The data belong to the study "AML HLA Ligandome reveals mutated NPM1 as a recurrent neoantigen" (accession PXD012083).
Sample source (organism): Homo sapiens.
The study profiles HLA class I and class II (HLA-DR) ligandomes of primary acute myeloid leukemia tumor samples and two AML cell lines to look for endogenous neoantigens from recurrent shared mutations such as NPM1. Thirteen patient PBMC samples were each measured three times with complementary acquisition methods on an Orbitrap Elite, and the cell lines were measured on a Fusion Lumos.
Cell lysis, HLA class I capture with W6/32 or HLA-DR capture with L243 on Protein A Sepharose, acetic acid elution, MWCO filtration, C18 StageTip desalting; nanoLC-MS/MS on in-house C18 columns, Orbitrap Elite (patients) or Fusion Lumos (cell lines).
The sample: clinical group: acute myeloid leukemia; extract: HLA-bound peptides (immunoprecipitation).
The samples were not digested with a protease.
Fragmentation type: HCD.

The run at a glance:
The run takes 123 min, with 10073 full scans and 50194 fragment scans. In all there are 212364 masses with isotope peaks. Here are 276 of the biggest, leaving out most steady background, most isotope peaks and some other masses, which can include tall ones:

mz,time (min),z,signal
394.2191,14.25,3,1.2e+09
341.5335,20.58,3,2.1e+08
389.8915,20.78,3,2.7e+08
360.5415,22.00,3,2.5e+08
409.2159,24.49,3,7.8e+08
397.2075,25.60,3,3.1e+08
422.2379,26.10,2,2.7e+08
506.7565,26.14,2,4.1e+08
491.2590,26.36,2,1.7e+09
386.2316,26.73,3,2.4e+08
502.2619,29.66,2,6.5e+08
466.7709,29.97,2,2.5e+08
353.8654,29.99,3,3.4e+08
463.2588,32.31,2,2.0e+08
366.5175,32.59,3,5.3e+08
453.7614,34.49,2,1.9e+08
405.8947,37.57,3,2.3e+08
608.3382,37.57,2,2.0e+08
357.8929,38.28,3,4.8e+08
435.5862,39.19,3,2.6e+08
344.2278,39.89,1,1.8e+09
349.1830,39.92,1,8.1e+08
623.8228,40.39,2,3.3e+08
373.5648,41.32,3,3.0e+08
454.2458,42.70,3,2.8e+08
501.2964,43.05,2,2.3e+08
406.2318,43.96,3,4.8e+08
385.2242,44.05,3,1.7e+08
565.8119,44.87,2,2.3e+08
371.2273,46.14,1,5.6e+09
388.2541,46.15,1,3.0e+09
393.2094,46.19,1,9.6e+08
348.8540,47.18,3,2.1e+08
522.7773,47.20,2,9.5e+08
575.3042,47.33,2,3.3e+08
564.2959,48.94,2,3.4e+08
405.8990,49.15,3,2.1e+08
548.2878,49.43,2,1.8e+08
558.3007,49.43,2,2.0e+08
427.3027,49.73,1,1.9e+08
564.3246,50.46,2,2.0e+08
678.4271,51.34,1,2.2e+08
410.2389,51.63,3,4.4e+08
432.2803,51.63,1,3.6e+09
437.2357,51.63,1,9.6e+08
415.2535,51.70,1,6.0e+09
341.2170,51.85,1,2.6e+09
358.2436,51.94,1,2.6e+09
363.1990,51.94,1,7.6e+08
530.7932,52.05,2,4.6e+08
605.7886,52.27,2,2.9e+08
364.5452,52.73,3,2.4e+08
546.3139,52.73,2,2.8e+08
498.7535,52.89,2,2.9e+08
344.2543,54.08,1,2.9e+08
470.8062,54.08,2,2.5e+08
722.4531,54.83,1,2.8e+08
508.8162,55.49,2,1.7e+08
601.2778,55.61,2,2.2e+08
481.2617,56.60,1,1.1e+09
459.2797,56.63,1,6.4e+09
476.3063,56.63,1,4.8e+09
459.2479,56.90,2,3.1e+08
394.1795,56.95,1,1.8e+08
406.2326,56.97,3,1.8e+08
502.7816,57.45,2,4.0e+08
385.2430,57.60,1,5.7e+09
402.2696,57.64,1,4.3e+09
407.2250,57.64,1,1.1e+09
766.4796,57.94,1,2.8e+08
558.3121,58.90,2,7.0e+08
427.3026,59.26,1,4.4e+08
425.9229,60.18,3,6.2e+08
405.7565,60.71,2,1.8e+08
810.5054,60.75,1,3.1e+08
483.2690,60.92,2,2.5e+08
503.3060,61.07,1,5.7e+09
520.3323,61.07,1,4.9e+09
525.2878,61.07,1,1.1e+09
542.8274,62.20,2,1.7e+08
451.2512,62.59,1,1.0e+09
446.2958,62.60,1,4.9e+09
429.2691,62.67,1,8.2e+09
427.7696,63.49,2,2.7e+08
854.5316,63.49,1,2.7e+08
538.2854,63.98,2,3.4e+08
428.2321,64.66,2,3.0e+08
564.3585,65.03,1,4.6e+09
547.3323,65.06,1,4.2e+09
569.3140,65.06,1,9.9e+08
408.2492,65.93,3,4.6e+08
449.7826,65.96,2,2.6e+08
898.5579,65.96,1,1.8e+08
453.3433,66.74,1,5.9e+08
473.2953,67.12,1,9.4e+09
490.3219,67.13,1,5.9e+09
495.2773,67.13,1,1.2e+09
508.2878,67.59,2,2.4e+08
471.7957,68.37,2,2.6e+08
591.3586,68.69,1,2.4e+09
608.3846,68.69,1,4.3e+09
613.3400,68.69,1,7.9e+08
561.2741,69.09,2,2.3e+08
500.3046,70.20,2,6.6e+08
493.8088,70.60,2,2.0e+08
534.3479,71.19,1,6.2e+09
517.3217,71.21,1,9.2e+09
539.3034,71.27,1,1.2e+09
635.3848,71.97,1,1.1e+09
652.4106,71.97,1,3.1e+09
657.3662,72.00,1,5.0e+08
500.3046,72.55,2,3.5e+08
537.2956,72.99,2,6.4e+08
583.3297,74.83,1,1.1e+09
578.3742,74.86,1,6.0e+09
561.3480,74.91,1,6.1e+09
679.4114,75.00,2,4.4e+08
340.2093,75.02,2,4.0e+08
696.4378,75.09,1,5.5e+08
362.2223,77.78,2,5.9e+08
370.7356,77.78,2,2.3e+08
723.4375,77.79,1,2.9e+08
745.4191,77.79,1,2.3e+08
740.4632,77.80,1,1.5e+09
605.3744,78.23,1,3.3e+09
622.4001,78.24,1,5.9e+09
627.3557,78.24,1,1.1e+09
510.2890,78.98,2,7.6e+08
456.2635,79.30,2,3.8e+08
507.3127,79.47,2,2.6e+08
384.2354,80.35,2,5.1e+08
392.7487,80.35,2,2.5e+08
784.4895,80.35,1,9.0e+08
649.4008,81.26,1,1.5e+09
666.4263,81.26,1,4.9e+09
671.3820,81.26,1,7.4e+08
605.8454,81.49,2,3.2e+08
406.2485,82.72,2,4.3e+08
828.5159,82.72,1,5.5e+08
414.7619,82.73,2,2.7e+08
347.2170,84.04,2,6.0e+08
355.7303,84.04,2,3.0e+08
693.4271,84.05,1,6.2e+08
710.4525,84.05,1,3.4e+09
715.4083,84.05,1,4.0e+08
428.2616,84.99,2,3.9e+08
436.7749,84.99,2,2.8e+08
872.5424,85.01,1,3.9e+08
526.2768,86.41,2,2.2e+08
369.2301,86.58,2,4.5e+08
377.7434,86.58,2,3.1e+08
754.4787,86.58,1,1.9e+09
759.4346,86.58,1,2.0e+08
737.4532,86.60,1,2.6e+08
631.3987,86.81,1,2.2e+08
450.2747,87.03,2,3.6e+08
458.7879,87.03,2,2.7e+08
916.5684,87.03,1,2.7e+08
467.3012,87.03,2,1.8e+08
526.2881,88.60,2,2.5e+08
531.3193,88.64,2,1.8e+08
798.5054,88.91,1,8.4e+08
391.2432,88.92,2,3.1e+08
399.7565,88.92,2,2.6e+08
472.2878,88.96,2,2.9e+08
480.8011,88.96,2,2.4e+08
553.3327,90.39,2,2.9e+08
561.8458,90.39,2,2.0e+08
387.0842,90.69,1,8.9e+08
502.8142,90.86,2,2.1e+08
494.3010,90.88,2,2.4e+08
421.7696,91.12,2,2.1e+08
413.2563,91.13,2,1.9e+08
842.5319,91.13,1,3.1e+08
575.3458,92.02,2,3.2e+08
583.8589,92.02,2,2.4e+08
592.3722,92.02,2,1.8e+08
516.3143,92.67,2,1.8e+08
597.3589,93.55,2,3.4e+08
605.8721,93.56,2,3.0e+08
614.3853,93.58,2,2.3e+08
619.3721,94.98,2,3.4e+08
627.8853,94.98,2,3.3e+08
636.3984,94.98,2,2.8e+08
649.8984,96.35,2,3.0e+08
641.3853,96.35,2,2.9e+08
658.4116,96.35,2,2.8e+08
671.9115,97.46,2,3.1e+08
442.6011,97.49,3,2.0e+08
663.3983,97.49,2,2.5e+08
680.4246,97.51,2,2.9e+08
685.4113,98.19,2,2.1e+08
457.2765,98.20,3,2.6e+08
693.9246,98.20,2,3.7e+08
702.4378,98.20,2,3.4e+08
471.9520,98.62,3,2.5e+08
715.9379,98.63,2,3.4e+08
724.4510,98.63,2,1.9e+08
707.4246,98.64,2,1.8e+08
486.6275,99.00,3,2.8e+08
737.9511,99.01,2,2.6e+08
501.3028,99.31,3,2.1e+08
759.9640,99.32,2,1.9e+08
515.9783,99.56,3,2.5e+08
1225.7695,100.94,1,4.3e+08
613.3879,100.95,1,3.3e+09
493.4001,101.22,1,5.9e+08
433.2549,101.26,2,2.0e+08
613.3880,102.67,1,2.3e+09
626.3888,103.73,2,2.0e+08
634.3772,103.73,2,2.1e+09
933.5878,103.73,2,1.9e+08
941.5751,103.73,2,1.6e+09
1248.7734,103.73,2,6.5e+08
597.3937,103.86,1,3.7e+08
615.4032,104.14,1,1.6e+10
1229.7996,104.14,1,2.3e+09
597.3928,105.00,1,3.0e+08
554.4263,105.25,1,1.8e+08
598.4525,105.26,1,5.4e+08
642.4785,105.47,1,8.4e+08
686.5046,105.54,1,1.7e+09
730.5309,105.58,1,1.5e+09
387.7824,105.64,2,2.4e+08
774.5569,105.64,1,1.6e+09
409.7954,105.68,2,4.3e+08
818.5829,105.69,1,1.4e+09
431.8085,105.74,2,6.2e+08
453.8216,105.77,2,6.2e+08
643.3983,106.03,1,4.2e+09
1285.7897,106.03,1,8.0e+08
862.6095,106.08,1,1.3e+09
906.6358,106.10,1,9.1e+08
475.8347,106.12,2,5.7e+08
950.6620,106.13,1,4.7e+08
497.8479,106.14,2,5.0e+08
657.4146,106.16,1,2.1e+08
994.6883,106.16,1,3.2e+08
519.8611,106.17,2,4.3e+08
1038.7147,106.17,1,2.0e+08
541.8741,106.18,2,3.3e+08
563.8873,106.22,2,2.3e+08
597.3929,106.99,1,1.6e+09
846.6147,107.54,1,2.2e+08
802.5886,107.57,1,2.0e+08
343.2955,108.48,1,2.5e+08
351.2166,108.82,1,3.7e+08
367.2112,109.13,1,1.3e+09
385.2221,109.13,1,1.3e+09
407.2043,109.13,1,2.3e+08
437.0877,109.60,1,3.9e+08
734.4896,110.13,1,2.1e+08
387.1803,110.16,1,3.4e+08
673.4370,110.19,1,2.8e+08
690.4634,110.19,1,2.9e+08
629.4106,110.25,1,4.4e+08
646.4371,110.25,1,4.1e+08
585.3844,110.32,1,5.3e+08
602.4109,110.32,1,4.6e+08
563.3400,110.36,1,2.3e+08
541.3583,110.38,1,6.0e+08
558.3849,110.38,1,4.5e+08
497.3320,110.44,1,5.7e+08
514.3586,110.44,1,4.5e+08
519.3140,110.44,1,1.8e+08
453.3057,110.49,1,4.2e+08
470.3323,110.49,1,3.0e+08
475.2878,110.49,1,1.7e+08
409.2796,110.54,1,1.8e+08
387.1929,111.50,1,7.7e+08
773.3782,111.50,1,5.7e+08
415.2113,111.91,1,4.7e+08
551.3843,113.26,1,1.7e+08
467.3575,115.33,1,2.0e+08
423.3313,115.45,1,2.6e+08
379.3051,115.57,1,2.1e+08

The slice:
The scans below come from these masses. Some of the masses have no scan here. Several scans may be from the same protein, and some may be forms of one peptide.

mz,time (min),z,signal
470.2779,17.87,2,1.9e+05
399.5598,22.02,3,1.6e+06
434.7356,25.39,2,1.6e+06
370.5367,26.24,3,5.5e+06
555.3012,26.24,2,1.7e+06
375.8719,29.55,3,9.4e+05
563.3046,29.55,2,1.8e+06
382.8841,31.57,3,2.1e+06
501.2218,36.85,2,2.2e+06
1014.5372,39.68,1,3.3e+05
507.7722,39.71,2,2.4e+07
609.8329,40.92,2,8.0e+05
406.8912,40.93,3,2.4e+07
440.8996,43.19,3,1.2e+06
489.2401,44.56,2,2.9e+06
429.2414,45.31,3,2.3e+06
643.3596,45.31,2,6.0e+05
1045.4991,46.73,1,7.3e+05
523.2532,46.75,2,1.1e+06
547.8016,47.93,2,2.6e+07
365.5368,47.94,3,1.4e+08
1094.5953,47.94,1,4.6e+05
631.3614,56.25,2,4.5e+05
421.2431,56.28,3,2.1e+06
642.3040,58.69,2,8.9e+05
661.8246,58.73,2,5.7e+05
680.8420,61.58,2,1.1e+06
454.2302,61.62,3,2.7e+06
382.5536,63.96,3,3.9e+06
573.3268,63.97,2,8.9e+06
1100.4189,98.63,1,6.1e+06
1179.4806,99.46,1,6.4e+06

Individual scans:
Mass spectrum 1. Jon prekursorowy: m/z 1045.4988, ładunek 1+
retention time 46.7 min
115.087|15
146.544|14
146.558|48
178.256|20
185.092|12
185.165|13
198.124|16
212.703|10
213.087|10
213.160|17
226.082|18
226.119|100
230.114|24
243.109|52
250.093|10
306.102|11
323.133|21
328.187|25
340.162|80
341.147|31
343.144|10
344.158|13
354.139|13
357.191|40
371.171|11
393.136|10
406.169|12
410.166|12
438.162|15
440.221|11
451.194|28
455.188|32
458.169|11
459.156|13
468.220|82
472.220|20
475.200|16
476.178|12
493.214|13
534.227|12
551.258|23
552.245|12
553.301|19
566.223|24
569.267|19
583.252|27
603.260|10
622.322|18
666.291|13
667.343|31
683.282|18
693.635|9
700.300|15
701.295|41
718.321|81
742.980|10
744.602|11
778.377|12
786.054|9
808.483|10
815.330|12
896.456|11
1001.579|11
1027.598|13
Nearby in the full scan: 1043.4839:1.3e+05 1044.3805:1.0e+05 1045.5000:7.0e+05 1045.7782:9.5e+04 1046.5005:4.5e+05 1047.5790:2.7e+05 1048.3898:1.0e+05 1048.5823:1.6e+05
Putative IDs: {"IVDPQNQTM": "99%"}
Assigned peaks: a2 185.165; b2 213.160; b3 328.187; internal PQN 340.162; internal DPQ 341.147; internal NQT 344.158; internal QNQ 371.171; internal DPQN 455.188; internal PQNQ 468.220; internal QNQT 472.220; y4-H2O 475.200; y4-NH3 476.178; y4 493.214; b5 553.301; internal PQNQT 569.267; y5-H2O 603.260; b6 667.343; y6-H2O 700.300; y6-NH3 701.295; y6 718.321; b7-NH3 778.377; y7-H2O 815.330; b8 896.456

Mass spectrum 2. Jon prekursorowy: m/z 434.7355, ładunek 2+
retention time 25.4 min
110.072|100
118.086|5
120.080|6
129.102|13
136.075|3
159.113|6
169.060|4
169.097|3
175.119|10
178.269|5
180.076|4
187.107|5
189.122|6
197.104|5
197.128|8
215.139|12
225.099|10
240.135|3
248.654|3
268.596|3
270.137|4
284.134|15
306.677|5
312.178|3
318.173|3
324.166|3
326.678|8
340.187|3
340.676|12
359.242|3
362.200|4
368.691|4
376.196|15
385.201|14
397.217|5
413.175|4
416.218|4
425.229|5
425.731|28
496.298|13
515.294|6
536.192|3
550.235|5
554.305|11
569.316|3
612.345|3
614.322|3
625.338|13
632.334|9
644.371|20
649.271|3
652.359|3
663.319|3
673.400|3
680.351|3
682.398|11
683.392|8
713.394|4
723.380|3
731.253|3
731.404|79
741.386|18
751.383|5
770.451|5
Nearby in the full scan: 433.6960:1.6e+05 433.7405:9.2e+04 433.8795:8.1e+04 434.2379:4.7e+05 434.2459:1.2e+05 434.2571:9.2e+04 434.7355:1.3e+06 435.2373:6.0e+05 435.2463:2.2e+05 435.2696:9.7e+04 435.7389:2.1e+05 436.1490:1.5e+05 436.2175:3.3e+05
Putative IDs: {"HSGREIAV": "95%"}
Assigned peaks: imm(H) 110.072; y1 118.086; y2 189.122; a2 197.104; b2 225.099; b5++ 284.134; b6++ 340.676; b7++ 376.196; precursor-H2O++ 425.731; b5-NH3 550.235; y6 644.371; b6-NH3 663.319; b6 680.351; y7-H2O 713.394; y7 731.404; b7 751.383

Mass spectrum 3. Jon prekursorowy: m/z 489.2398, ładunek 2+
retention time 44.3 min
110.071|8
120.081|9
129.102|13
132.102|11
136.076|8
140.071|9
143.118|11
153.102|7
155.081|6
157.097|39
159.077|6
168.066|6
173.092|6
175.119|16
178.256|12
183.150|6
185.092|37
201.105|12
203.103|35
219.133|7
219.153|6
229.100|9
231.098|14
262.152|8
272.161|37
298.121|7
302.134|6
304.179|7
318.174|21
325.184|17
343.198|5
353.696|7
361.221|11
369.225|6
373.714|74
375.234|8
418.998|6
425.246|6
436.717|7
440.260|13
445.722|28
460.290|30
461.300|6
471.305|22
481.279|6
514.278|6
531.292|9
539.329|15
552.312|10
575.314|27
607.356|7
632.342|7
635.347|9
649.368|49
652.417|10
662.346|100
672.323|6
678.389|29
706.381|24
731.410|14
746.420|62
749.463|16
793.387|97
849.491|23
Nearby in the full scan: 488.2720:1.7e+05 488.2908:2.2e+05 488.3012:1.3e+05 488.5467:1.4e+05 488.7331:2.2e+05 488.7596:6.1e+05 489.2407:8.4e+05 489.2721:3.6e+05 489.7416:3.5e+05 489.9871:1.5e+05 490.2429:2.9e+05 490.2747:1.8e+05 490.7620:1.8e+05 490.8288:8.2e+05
Putative IDs: {"SPMSDVVSR": "99%"}
Assigned peaks: a2 157.097; y1 175.119; b2 185.092; y2 262.152; b3-H2O 298.121; internal SDV 302.134; y3 361.221; y8-H2O++ 436.717; y8++ 445.722; y4 460.290; y5 575.314; y6 662.346; y7 793.387

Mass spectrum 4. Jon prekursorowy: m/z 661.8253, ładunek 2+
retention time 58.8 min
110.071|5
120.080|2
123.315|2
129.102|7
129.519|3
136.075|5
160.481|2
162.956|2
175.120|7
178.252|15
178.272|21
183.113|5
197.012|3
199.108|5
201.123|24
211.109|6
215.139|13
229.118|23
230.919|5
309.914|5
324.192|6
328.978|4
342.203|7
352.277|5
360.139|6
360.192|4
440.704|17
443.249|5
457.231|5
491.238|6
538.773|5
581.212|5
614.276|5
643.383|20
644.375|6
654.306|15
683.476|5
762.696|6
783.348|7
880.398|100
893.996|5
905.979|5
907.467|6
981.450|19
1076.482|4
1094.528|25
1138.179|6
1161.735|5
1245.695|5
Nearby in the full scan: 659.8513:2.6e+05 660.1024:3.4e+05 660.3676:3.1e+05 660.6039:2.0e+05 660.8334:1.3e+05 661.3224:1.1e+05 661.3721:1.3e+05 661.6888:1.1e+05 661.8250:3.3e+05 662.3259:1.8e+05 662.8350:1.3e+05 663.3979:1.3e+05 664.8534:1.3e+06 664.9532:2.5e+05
Putative IDs: {"EVLTPEYMGQR": "99%"}
Assigned peaks: imm(Y) 136.075; y1 175.120; internal TP 199.108; a2 201.123; b2-H2O 211.109; internal LT 215.139; b2 229.118; b3-H2O 324.192; b3 342.203; y3 360.192; y7++ 440.704; b4 443.249; y4 491.238; y9-H2O++ 538.773; y5 654.306; y6 783.348; y7 880.398; y8 981.450; y9 1094.528

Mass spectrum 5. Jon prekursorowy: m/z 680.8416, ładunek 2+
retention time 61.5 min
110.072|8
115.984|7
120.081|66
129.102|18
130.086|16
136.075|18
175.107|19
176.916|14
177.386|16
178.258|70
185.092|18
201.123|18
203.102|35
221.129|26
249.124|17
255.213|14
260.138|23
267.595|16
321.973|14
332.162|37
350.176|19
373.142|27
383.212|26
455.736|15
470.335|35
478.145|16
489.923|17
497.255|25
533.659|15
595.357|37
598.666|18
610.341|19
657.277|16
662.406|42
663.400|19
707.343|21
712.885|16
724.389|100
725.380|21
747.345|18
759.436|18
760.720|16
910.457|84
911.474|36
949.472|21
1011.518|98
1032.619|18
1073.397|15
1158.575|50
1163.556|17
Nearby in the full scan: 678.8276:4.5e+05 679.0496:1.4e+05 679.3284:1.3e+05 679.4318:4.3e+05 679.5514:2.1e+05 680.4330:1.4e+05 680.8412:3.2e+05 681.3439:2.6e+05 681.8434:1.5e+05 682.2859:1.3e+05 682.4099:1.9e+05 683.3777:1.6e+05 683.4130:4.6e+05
Putative IDs: {"TTFTWNINHAR": "99%"}
Assigned peaks: imm(H) 110.072; imm(F) 120.081; a2 175.107; b2-H2O 185.092; b2 203.102; internal TF-CO 221.129; internal TF 249.124; b3-H2O 332.162; b3 350.176; y3 383.212; y7++ 455.736; y4 497.255; y5 610.341; y6 724.389; y7 910.457; y8 1011.518; y9 1158.575

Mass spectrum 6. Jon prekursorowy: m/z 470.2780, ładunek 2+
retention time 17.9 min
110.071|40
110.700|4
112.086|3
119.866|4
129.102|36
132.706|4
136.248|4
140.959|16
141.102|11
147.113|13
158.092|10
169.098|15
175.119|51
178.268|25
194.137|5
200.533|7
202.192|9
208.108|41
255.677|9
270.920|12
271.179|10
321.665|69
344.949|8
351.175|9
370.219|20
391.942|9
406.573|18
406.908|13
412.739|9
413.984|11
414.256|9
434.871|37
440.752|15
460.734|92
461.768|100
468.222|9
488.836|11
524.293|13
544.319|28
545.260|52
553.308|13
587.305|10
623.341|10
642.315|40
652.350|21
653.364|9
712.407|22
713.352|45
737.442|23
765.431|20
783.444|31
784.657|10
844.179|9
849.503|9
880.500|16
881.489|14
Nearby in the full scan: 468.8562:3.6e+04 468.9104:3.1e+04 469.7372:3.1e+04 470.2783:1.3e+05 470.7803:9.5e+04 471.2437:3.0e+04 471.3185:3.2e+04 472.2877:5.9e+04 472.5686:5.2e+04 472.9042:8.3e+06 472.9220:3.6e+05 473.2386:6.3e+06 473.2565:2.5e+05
Putative IDs: {"RAAAPGQLR": "99%"}
Assigned peaks: imm(R-NH3) 112.086; y1-NH3 158.092; y1 175.119; y2-NH3 271.179; b4 370.219; precursor-NH3++ 461.768; b6 524.293; y5-NH3 553.308; b7 652.350; y7 712.407; a8 737.442; b8 765.431; y8 783.444

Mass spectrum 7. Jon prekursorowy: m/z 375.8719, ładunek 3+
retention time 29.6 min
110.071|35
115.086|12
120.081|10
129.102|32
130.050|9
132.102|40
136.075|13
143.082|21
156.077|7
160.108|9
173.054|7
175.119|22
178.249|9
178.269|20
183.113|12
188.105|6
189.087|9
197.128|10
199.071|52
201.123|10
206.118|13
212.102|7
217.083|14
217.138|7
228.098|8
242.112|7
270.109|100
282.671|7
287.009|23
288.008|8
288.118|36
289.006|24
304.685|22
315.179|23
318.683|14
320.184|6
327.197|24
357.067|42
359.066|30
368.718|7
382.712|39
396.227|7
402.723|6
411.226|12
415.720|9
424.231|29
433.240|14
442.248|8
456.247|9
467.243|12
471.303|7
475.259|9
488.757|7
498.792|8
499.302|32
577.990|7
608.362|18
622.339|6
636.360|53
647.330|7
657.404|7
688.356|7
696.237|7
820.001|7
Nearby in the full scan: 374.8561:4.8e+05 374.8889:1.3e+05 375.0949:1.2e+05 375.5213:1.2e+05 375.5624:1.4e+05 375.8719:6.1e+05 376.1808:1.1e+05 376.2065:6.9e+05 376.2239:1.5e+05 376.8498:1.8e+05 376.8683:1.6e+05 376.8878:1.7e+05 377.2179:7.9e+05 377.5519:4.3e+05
Putative IDs: {"TRLQHQTEL": "98%"}
Assigned peaks: imm(H) 110.071; y1 132.102; b5++ 318.683; b6++ 382.712; b7-H2O++ 424.231; b7++ 433.240; a4 471.303; b8-H2O++ 488.757; b4 499.302; a5 608.362; b5 636.360

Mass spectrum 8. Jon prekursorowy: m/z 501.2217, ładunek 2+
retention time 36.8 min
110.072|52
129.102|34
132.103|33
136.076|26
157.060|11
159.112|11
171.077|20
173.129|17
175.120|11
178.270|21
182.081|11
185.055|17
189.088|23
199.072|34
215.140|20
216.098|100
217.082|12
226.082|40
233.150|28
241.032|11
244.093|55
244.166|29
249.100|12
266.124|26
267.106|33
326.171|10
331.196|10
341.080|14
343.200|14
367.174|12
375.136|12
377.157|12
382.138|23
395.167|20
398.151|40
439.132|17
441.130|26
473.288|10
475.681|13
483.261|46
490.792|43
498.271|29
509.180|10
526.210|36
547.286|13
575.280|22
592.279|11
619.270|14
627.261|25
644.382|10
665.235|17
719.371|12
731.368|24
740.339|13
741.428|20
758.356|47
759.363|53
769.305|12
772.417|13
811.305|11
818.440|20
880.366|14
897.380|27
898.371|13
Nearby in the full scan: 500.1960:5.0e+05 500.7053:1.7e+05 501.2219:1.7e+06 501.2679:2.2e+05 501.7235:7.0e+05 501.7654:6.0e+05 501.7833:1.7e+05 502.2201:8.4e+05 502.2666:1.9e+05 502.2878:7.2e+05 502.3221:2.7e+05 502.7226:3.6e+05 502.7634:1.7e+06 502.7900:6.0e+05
Putative IDs: {"NEMEHQTL": "98%"}
Assigned peaks: imm(H) 110.072; y1 132.103; y2-H2O 215.140; a2 216.098; b2-H2O 226.082; y2 233.150; b2 244.093; y3-H2O 343.200; internal HQT 367.174; b3 375.136; internal EHQ-H2O 377.157; internal EHQ 395.167; internal MEH 398.151; y4 498.271; internal MEHQ 526.210; y6-H2O 740.339; y6 758.356; b6 769.305

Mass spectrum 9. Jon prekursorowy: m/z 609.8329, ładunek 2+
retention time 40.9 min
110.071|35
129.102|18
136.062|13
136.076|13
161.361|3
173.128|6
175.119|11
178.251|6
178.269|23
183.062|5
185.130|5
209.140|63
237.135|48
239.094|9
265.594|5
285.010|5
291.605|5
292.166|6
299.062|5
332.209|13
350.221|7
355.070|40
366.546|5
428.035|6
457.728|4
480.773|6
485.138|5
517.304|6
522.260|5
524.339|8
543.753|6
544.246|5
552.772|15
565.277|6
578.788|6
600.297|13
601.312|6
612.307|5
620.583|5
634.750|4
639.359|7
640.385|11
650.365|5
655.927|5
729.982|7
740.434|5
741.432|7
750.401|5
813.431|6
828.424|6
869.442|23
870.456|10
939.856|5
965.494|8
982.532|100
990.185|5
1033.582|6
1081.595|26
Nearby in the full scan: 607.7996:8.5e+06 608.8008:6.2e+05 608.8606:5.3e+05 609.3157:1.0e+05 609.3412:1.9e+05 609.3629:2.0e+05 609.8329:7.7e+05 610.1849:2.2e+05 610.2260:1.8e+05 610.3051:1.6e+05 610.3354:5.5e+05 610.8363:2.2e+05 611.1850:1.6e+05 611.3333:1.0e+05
Putative IDs: {"HVLTEDIVHR": "99%"}
Assigned peaks: imm(H) 110.071; y1 175.119; a2 209.140; b2 237.135; b3-H2O 332.209; b3 350.221; y4 524.339; precursor-NH3++ 601.312; y5 639.359; y6-H2O 750.401; y7 869.442; y8-NH3 965.494; y8 982.532; y9 1081.595

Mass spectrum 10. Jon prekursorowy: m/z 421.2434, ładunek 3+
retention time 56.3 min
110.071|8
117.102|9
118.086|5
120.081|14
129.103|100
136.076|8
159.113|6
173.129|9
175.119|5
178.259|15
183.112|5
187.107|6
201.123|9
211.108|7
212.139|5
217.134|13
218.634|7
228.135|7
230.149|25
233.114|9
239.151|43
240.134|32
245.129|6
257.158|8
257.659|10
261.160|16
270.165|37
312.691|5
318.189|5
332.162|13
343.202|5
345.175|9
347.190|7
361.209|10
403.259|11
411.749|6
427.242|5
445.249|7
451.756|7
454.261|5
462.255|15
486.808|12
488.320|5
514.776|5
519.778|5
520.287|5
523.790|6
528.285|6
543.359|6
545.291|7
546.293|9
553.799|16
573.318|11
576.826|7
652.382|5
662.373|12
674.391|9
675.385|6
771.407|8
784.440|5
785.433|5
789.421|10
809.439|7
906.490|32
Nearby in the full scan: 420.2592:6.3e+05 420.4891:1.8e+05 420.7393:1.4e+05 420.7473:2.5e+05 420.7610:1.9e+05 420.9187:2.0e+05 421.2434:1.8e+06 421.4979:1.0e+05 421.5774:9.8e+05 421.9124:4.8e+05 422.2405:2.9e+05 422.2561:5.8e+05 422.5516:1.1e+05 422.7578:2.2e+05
Putative IDs: {"VQKPFSLTKDV": "99%"}
Assigned peaks: y1 118.086; imm(F) 120.081; b2-NH3 211.108; b4-NH3++ 218.634; b2 228.135; y2 233.114; y3-H2O 343.202; y3 361.209; y4 462.255; y10-NH3++ 573.318; y6 662.373; y7 809.439; y8 906.490

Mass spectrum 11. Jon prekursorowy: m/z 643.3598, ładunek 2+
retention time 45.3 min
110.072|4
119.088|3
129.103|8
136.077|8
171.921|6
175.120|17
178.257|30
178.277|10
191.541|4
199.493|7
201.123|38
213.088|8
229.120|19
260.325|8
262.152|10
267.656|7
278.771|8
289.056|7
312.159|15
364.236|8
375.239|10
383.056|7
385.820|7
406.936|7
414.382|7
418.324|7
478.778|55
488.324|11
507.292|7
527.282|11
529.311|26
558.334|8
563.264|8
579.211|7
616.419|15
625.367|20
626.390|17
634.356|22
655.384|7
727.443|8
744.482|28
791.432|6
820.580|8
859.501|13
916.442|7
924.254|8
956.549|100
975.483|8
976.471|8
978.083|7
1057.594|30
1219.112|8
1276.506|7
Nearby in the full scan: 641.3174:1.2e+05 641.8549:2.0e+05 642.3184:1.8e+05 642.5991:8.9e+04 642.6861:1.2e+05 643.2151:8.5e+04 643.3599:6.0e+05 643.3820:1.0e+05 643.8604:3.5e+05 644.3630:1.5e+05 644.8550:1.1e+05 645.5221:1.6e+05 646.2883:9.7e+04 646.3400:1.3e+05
Putative IDs: {"EVTPDQKLLSR": "99%"}
Assigned peaks: y1 175.120; a2 201.123; internal PD 213.088; b2 229.120; y2 262.152; b3-H2O 312.159; y6-NH3++ 364.236; y3 375.239; y8++ 478.778; y4 488.324; y9++ 529.311; y5 616.419; precursor-H2O++ 634.356; y6-NH3 727.443; y6 744.482; y7 859.501; y8 956.549; y9 1057.594

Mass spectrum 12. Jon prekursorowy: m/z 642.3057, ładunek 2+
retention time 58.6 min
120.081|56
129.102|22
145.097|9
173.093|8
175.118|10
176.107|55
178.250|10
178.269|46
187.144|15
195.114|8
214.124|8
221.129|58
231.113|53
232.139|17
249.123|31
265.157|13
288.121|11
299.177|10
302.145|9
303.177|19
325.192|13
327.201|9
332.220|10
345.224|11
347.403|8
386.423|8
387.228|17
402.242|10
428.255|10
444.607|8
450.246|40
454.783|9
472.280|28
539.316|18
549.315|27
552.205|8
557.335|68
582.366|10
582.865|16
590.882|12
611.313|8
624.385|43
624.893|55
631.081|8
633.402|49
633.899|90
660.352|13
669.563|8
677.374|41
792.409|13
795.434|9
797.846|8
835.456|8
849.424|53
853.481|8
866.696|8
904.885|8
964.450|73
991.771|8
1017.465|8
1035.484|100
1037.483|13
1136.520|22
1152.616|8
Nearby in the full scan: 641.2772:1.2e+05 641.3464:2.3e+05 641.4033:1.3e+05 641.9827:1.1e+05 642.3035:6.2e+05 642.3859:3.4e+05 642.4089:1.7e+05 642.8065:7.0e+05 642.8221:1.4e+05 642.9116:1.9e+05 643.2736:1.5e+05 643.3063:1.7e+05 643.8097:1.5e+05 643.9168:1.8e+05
Putative IDs: {"FTADGDQVFAGR": "99%"}
Assigned peaks: imm(F) 120.081; internal TA-CO 145.097; internal TA 173.093; y1 175.118; a2 221.129; b2-H2O 231.113; y2 232.139; b2 249.123; internal TAD 288.121; b3-H2O 302.145; y3 303.177; y4 450.246; y5 549.315; y6-NH3 660.352; y6 677.374; y7 792.409; y8 849.424; y9 964.450; y10-H2O 1017.465; y10 1035.484; y11 1136.520

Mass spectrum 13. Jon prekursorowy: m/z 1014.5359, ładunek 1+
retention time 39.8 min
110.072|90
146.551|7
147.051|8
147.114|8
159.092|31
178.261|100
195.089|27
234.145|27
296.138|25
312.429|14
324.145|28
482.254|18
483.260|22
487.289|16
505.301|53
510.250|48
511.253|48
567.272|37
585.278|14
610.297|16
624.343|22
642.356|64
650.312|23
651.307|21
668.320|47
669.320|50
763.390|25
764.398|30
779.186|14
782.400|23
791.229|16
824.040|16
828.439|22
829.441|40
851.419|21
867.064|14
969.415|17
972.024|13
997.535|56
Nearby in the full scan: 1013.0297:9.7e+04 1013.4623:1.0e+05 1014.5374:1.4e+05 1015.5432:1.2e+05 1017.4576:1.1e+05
Putative IDs: {"SVWHGTLSK": "99%"}
Assigned peaks: imm(H) 110.072; y1 147.114; imm(W) 159.092; internal HG 195.089; y2 234.145; internal HGT 296.138; internal WH 324.145; a4 482.254; y5-H2O 487.289; y5 505.301; b4 510.250; b5 567.272; y6-H2O 624.343; y6 642.356; b6-H2O 650.312; b6 668.320; b7-H2O 763.390; y7 828.439

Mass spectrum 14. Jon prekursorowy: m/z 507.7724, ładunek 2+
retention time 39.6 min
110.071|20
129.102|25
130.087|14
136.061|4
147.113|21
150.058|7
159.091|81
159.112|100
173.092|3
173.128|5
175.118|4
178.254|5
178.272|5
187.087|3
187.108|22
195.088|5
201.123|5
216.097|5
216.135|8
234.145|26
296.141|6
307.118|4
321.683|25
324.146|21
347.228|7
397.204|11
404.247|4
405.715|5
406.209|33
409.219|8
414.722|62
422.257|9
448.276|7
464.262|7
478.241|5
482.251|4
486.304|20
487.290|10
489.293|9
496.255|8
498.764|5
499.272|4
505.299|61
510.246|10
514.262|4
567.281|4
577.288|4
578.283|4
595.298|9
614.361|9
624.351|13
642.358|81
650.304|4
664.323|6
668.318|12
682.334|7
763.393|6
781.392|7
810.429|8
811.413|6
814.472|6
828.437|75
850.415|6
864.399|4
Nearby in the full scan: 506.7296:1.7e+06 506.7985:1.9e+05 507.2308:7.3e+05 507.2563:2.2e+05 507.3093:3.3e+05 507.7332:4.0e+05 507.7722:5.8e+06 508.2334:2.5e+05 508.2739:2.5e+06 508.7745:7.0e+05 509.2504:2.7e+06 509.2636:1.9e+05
The same neutral mass as scan 13, in a different charge state and at about the same time. Recurring here: that scan's b4, b6, y1, y2, y5, y6 and y7.
Putative IDs: {"SVWHGTLSK": "99%"}
Assigned peaks: imm(H) 110.071; y1-H2O 129.102; y1-NH3 130.087; y1 147.113; imm(W) 159.091; a2 159.112; internal LS-CO 173.128; b2 187.108; internal HG 195.088; internal LS 201.123; y2-H2O 216.135; y2 234.145; y6++ 321.683; internal WH 324.146; y3 347.228; y7-H2O++ 405.715; y7-NH3++ 406.209; internal HGTL 409.219; y7++ 414.722; y4 448.276; a4 482.251; y5-H2O 487.290; precursor-H2O++ 498.764; y5 505.299; b4 510.246; y6-H2O 624.351; y6 642.358; b6-H2O 650.304; b6 668.318; b7-H2O 763.393; y7-H2O 810.429; y7-NH3 811.413; y7 828.437; b8-H2O 850.415

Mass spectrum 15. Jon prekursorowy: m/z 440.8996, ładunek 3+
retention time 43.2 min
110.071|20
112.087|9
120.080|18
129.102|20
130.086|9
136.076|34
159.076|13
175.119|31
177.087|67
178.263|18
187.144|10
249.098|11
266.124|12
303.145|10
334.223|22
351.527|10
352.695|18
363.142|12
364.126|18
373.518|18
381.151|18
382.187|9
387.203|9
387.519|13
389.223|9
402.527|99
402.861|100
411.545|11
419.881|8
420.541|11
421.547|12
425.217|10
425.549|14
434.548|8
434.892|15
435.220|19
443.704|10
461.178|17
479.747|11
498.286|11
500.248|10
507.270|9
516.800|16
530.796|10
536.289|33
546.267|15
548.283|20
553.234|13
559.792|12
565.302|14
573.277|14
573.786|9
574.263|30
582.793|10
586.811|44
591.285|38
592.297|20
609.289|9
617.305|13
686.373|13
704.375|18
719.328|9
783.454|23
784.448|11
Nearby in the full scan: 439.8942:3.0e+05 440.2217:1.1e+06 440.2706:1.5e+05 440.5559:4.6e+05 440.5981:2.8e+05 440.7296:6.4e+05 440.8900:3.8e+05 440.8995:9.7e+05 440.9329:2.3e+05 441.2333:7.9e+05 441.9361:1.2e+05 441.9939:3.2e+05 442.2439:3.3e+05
Putative IDs: {"MTIRDRPFER": "90%"}
Assigned peaks: imm(R-NH3) 112.087; imm(F) 120.080; y1 175.119; y5++ 352.695; b6++ 387.203; precursor-H2O+++ 434.892; precursor-NH3+++ 435.220; y7-NH3++ 479.747; y8-NH3++ 536.289; y4 548.283; b9++ 573.786; y9-NH3++ 586.811; b5 617.305; y5-H2O 686.373; y5 704.375

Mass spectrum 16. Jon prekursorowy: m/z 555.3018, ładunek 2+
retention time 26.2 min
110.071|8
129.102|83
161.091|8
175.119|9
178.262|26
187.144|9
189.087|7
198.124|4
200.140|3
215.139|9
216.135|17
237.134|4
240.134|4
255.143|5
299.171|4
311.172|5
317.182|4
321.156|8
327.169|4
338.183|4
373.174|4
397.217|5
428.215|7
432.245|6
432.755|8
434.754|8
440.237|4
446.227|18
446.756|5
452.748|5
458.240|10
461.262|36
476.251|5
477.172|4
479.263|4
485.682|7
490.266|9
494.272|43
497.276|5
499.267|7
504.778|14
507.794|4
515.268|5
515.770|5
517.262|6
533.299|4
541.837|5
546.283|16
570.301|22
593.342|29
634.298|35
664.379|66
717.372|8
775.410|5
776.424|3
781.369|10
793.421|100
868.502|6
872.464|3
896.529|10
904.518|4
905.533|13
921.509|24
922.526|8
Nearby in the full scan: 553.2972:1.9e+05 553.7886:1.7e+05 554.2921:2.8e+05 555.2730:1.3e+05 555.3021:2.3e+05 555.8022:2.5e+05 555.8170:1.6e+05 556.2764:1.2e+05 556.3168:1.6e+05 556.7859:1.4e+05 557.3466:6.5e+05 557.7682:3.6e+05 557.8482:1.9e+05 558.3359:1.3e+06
Putative IDs: {"TSKEAVGVYR": "99%"}
Assigned peaks: a2 161.091; y1 175.119; b2 189.087; internal SK-H2O 198.124; internal SK 216.135; b3-H2O 299.171; b3 317.182; y2-NH3 321.156; y2 338.183; y7++ 397.217; b4-H2O 428.215; b4 446.227; y8-NH3++ 452.748; y8++ 461.262; y4 494.272; y9++ 504.778; b5 517.262; y5 593.342; y6 664.379; y7-H2O 775.410; y7 793.421; y8 921.509

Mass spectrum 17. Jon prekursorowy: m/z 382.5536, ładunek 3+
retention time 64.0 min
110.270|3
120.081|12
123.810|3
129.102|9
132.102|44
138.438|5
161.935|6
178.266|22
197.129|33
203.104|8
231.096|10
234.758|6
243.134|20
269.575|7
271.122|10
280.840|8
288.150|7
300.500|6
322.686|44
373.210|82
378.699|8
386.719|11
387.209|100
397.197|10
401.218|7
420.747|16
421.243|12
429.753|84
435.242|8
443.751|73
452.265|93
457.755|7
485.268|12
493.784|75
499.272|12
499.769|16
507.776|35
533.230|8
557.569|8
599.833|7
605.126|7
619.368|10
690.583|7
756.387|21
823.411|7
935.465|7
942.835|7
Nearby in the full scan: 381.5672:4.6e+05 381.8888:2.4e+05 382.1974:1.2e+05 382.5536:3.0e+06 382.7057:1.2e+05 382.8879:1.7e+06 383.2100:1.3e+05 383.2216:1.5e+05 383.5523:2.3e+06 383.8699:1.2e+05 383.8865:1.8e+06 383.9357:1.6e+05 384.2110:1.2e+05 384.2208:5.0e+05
Putative IDs: {"MRLSRELQL": "99%"}
Assigned peaks: y1 132.102; y2-NH3 243.134; b2-NH3 271.122; b2 288.150; b5++ 322.686; y6++ 373.210; b6-NH3++ 378.699; b6++ 387.209; y7-H2O++ 420.747; y7-NH3++ 421.243; y7++ 429.753; b7-NH3++ 435.242; b7++ 443.751; y4-NH3 485.268; b8-NH3++ 499.272; b8++ 507.776; b6-NH3 756.387

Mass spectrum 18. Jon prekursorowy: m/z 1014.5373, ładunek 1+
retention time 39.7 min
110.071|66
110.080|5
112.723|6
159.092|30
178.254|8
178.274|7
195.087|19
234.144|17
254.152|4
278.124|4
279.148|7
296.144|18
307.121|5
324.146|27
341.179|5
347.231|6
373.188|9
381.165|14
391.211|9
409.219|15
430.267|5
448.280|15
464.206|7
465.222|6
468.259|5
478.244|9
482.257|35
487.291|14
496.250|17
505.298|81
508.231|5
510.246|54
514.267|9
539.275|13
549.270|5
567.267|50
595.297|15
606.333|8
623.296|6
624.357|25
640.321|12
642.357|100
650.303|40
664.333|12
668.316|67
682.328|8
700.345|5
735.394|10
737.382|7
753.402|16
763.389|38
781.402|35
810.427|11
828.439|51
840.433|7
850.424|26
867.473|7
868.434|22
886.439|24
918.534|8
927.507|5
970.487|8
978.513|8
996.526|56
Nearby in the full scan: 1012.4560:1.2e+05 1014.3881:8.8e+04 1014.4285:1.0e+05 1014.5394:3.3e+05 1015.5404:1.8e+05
Same neutral mass as scan 14, at another charge and at about the same time. Recurring here: scan 14's b4, b6, y2, y3, y4, y5, y6 and y7.
Putative IDs: {"SVWHGTLSK": "99%"}
Assigned peaks: imm(H) 110.071; imm(W) 159.092; internal HG 195.087; y2 234.144; internal WH 324.146; y3 347.231; b3 373.188; internal WHG 381.165; internal HGTL 409.219; y4-H2O 430.267; y4 448.280; y5-H2O 487.291; y5 505.298; b4 510.246; a5 539.275; b5 567.267; a6 640.321; y6 642.357; b6-H2O 650.303; b6 668.316; a7 753.402; b7-H2O 763.389; b7 781.402; y7-H2O 810.427; y7 828.439; a8 840.433; b8-H2O 850.424; b8 868.434; y8 927.507; precursor-H2O 996.526

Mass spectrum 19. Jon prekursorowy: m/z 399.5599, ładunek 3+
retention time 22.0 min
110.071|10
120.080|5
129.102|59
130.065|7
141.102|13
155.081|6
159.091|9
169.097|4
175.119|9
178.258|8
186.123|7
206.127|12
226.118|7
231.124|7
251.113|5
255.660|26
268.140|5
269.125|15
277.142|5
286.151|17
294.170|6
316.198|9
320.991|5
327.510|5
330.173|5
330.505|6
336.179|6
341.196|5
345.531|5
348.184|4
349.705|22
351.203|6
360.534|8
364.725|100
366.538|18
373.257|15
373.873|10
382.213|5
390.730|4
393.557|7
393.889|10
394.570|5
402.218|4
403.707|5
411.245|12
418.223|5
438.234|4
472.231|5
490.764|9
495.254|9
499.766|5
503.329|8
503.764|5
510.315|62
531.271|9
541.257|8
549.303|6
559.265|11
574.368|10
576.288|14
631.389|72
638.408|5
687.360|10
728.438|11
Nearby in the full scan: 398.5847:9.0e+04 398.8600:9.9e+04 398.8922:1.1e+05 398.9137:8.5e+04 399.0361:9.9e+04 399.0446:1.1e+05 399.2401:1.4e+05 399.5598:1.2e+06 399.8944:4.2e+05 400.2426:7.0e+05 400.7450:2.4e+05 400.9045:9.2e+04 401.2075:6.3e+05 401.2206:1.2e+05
Putative IDs: {"ERWSKHRVV": "99%"}
Assigned peaks: imm(H) 110.071; imm(W) 159.091; y4++ 255.660; b2-H2O 268.140; b2-NH3 269.125; b2 286.151; y3 373.257; precursor-H2O+++ 393.557; precursor-NH3+++ 393.889; b6-H2O++ 403.707; b3 472.231; b7++ 490.764; y4 510.315; a4 531.271; b4-H2O 541.257; b4 559.265; y5 638.408; b5 687.360

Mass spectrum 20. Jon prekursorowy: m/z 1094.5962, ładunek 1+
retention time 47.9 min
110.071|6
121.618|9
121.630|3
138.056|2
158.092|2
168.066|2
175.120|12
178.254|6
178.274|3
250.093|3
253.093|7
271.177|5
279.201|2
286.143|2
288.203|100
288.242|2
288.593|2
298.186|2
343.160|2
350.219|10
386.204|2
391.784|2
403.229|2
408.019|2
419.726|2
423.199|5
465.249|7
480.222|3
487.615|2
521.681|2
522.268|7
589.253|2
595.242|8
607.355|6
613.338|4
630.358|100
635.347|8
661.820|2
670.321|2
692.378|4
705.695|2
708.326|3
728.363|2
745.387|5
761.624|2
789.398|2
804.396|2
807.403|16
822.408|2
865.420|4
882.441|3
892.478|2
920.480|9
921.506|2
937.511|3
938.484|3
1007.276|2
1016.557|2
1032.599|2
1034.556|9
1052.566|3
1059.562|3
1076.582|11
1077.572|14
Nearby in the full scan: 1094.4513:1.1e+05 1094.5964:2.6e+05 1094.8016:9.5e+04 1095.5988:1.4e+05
Putative IDs: {"LVHDGLGDLR": "99%"}
Assigned peaks: imm(H) 110.071; y1 175.120; internal HD 253.093; internal DGL 286.143; y2 288.203; internal DGLG 343.160; b3 350.219; y3 403.229; internal HDGL 423.199; b4 465.249; b5 522.268; a6 607.355; y6-NH3 613.338; y6 630.358; b6 635.347; b7 692.378; y7-NH3 728.363; y7 745.387; b8-H2O 789.398; b8 807.403; y8-NH3 865.420; y8 882.441; b9 920.480; precursor-H2O 1076.582; precursor-NH3 1077.572

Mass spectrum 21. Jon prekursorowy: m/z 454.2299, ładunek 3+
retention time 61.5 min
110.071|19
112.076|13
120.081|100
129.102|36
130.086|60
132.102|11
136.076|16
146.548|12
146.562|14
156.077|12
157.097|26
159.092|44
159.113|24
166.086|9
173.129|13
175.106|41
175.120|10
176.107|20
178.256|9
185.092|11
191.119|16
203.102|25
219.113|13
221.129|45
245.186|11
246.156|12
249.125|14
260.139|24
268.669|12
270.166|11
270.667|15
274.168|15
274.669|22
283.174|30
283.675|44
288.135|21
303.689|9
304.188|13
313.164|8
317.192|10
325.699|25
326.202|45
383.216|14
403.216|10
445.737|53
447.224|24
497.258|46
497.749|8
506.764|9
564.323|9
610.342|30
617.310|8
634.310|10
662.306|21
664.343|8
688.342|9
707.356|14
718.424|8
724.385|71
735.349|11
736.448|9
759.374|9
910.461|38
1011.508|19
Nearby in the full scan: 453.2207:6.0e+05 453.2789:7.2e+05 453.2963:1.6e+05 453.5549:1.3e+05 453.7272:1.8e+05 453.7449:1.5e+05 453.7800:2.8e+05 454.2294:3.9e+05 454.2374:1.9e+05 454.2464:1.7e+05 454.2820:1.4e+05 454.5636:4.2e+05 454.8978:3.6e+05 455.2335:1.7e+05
Same neutral mass as scan 5, at another charge and at about the same time. The peaks in common include that scan's b2, y3, y4, y5, y6, y7 and y8.
Putative IDs: {"TTFTWNINHAR": "99%"}
Assigned peaks: imm(H) 110.071; imm(F) 120.081; imm(W) 159.092; a2 175.106; y1 175.120; b2-H2O 185.092; b2 203.102; y2 246.156; y3 383.216; y7-NH3++ 447.224; y4 497.258; y8-NH3++ 497.749; y5 610.342; y6-NH3 707.356; y6 724.385; y7 910.461; y8 1011.508

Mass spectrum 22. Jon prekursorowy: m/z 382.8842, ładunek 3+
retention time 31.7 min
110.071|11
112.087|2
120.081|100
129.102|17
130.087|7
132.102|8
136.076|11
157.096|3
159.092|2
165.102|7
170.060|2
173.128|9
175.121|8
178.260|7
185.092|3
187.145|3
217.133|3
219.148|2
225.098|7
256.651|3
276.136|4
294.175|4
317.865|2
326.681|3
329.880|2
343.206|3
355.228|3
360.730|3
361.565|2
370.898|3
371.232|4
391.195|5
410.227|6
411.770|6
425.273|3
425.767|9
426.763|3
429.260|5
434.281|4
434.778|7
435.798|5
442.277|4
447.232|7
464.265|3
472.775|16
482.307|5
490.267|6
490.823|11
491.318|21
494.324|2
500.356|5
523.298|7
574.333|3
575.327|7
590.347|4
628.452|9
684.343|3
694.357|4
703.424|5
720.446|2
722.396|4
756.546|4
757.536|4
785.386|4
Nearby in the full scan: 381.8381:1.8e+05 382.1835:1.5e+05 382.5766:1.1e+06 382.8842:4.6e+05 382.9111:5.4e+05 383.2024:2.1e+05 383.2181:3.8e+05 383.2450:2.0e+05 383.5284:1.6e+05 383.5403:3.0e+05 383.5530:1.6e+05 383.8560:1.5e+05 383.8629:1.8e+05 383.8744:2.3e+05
Putative IDs: {"TTSHLLRYR": "99%"}
Assigned peaks: imm(H) 110.071; imm(R-NH3) 112.087; imm(Y) 136.076; y1 175.121; b2-H2O 185.092; y5++ 360.730; y6++ 429.260; y7-NH3++ 464.265; y7++ 472.775; y8++ 523.298; y4-NH3 590.347; y5-NH3 703.424; y5 720.446

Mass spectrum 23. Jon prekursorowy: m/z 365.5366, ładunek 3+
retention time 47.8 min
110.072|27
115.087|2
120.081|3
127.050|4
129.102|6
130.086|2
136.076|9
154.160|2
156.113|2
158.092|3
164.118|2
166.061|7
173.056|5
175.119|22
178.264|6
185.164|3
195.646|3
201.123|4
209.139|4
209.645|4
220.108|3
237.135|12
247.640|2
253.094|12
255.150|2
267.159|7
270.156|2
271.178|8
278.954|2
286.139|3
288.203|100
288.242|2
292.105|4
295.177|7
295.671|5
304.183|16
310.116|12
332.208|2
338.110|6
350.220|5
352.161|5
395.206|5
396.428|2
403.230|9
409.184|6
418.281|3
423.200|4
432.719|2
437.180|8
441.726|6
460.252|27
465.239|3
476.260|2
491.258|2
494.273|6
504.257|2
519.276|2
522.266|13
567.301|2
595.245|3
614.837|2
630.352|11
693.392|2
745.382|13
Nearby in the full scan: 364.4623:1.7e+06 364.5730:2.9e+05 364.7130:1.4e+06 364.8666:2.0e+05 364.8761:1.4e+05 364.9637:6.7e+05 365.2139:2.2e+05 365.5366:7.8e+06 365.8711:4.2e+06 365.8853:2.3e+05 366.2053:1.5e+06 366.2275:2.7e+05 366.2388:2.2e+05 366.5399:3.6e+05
Same neutral mass as scan 20, in a different charge state and at about the same time. The peaks in common include scan 20's b3, b4, b5, y1, y2, y3, y6 and y7.
Putative IDs: {"LVHDGLGDLR": "99%"}
Assigned peaks: imm(H) 110.072; y1-NH3 158.092; internal DG 173.056; y1 175.119; a2 185.164; internal VH-CO 209.139; internal VH 237.135; internal HD 253.094; y2-NH3 271.178; internal DGL 286.139; y2 288.203; internal HDG 310.116; b3-H2O 332.208; b3 350.220; internal VHD 352.161; y3 403.230; internal VHDG 409.184; internal HDGL 423.200; y8-H2O++ 432.719; y8++ 441.726; y4 460.252; b4 465.239; y9++ 491.258; a5 494.273; b5-H2O 504.257; b5 522.266; y6 630.352; y7 745.382

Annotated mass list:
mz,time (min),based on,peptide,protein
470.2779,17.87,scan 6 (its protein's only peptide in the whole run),RAAAPGQLR,ETFA (rests on one peptide)
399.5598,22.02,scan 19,ERWSKHRVV,DYNC1I2
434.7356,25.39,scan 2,HSGREIAV,DYNC1I2
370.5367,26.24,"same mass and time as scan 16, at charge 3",TSKEAVGVYR,KMT2A (or a close relative)
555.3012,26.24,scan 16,TSKEAVGVYR,KMT2A (or a close relative)
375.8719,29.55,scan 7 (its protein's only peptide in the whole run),TRLQHQTEL,TAOK2 (rests on one peptide)
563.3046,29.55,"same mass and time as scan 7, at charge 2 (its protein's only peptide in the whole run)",TRLQHQTEL,TAOK2 (rests on one peptide)
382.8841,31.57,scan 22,TTSHLLRYR,KMT2A
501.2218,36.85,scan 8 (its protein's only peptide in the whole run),NEMEHQTL,METTL4 (rests on one peptide)
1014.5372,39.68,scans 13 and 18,SVWHGTLSK,TBRG4
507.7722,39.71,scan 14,SVWHGTLSK,TBRG4
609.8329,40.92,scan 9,HVLTEDIVHR,PRELID1
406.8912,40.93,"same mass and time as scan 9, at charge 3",HVLTEDIVHR,PRELID1
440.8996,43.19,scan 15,MTIRDRPFER,SDCBP
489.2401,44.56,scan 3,SPMSDVVSR,IQCB1
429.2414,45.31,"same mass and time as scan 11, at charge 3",EVTPDQKLLSR,PRELID1
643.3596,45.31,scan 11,EVTPDQKLLSR,PRELID1
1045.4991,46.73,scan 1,IVDPQNQTM,PRELID1
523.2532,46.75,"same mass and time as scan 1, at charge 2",IVDPQNQTM,PRELID1
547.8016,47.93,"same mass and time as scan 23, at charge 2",LVHDGLGDLR,SLC25A3
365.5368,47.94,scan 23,LVHDGLGDLR,SLC25A3
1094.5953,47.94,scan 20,LVHDGLGDLR,SLC25A3
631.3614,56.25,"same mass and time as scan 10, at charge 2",VQKPFSLTKDV,TBRG4
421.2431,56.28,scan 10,VQKPFSLTKDV,TBRG4
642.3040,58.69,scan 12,FTADGDQVFAGR,SMC6
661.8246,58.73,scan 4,EVLTPEYMGQR,KMT2A
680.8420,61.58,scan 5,TTFTWNINHAR,PRELID1
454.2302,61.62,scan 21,TTFTWNINHAR,PRELID1
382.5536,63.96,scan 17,MRLSRELQL,IQCB1
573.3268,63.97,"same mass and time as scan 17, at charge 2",MRLSRELQL,IQCB1
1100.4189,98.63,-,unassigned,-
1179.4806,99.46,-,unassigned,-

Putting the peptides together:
- Scans 1, 5, 9, 11 and 21: 4 peptides of PRELI domain-containing protein 1, mitochondrial (PRELID1, Q9Y255). These scans cover residues 33-53 and 85-104 of its 219 residues.
- Scans 2 and 19: 2 peptides of Cytoplasmic dynein 1 intermediate chain 2 (DYNC1I2, Q13409). These scans cover residues 274-282 and 580-587 of its 638 residues.
- Scans 3 and 17: 2 peptides of IQ calmodulin-binding motif-containing protein 1 (IQCB1, Q15051). These scans cover residues 360-368 and 472-480 of its 598 residues.
- Scans 4, 16 and 22: 3 peptides of Histone-lysine N-methyltransferase 2A (KMT2A, Q03164). These scans cover residues 1656-1664, 2467-2477 and 3826-3835 of its 3969 residues. 1 of the peptides could also come from a close relative.
- Scans 10, 13, 14 and 18: 2 peptides of FAST kinase domain-containing protein 4 (TBRG4, Q969Z0). These scans cover residues 140-148 and 284-294 of its 631 residues.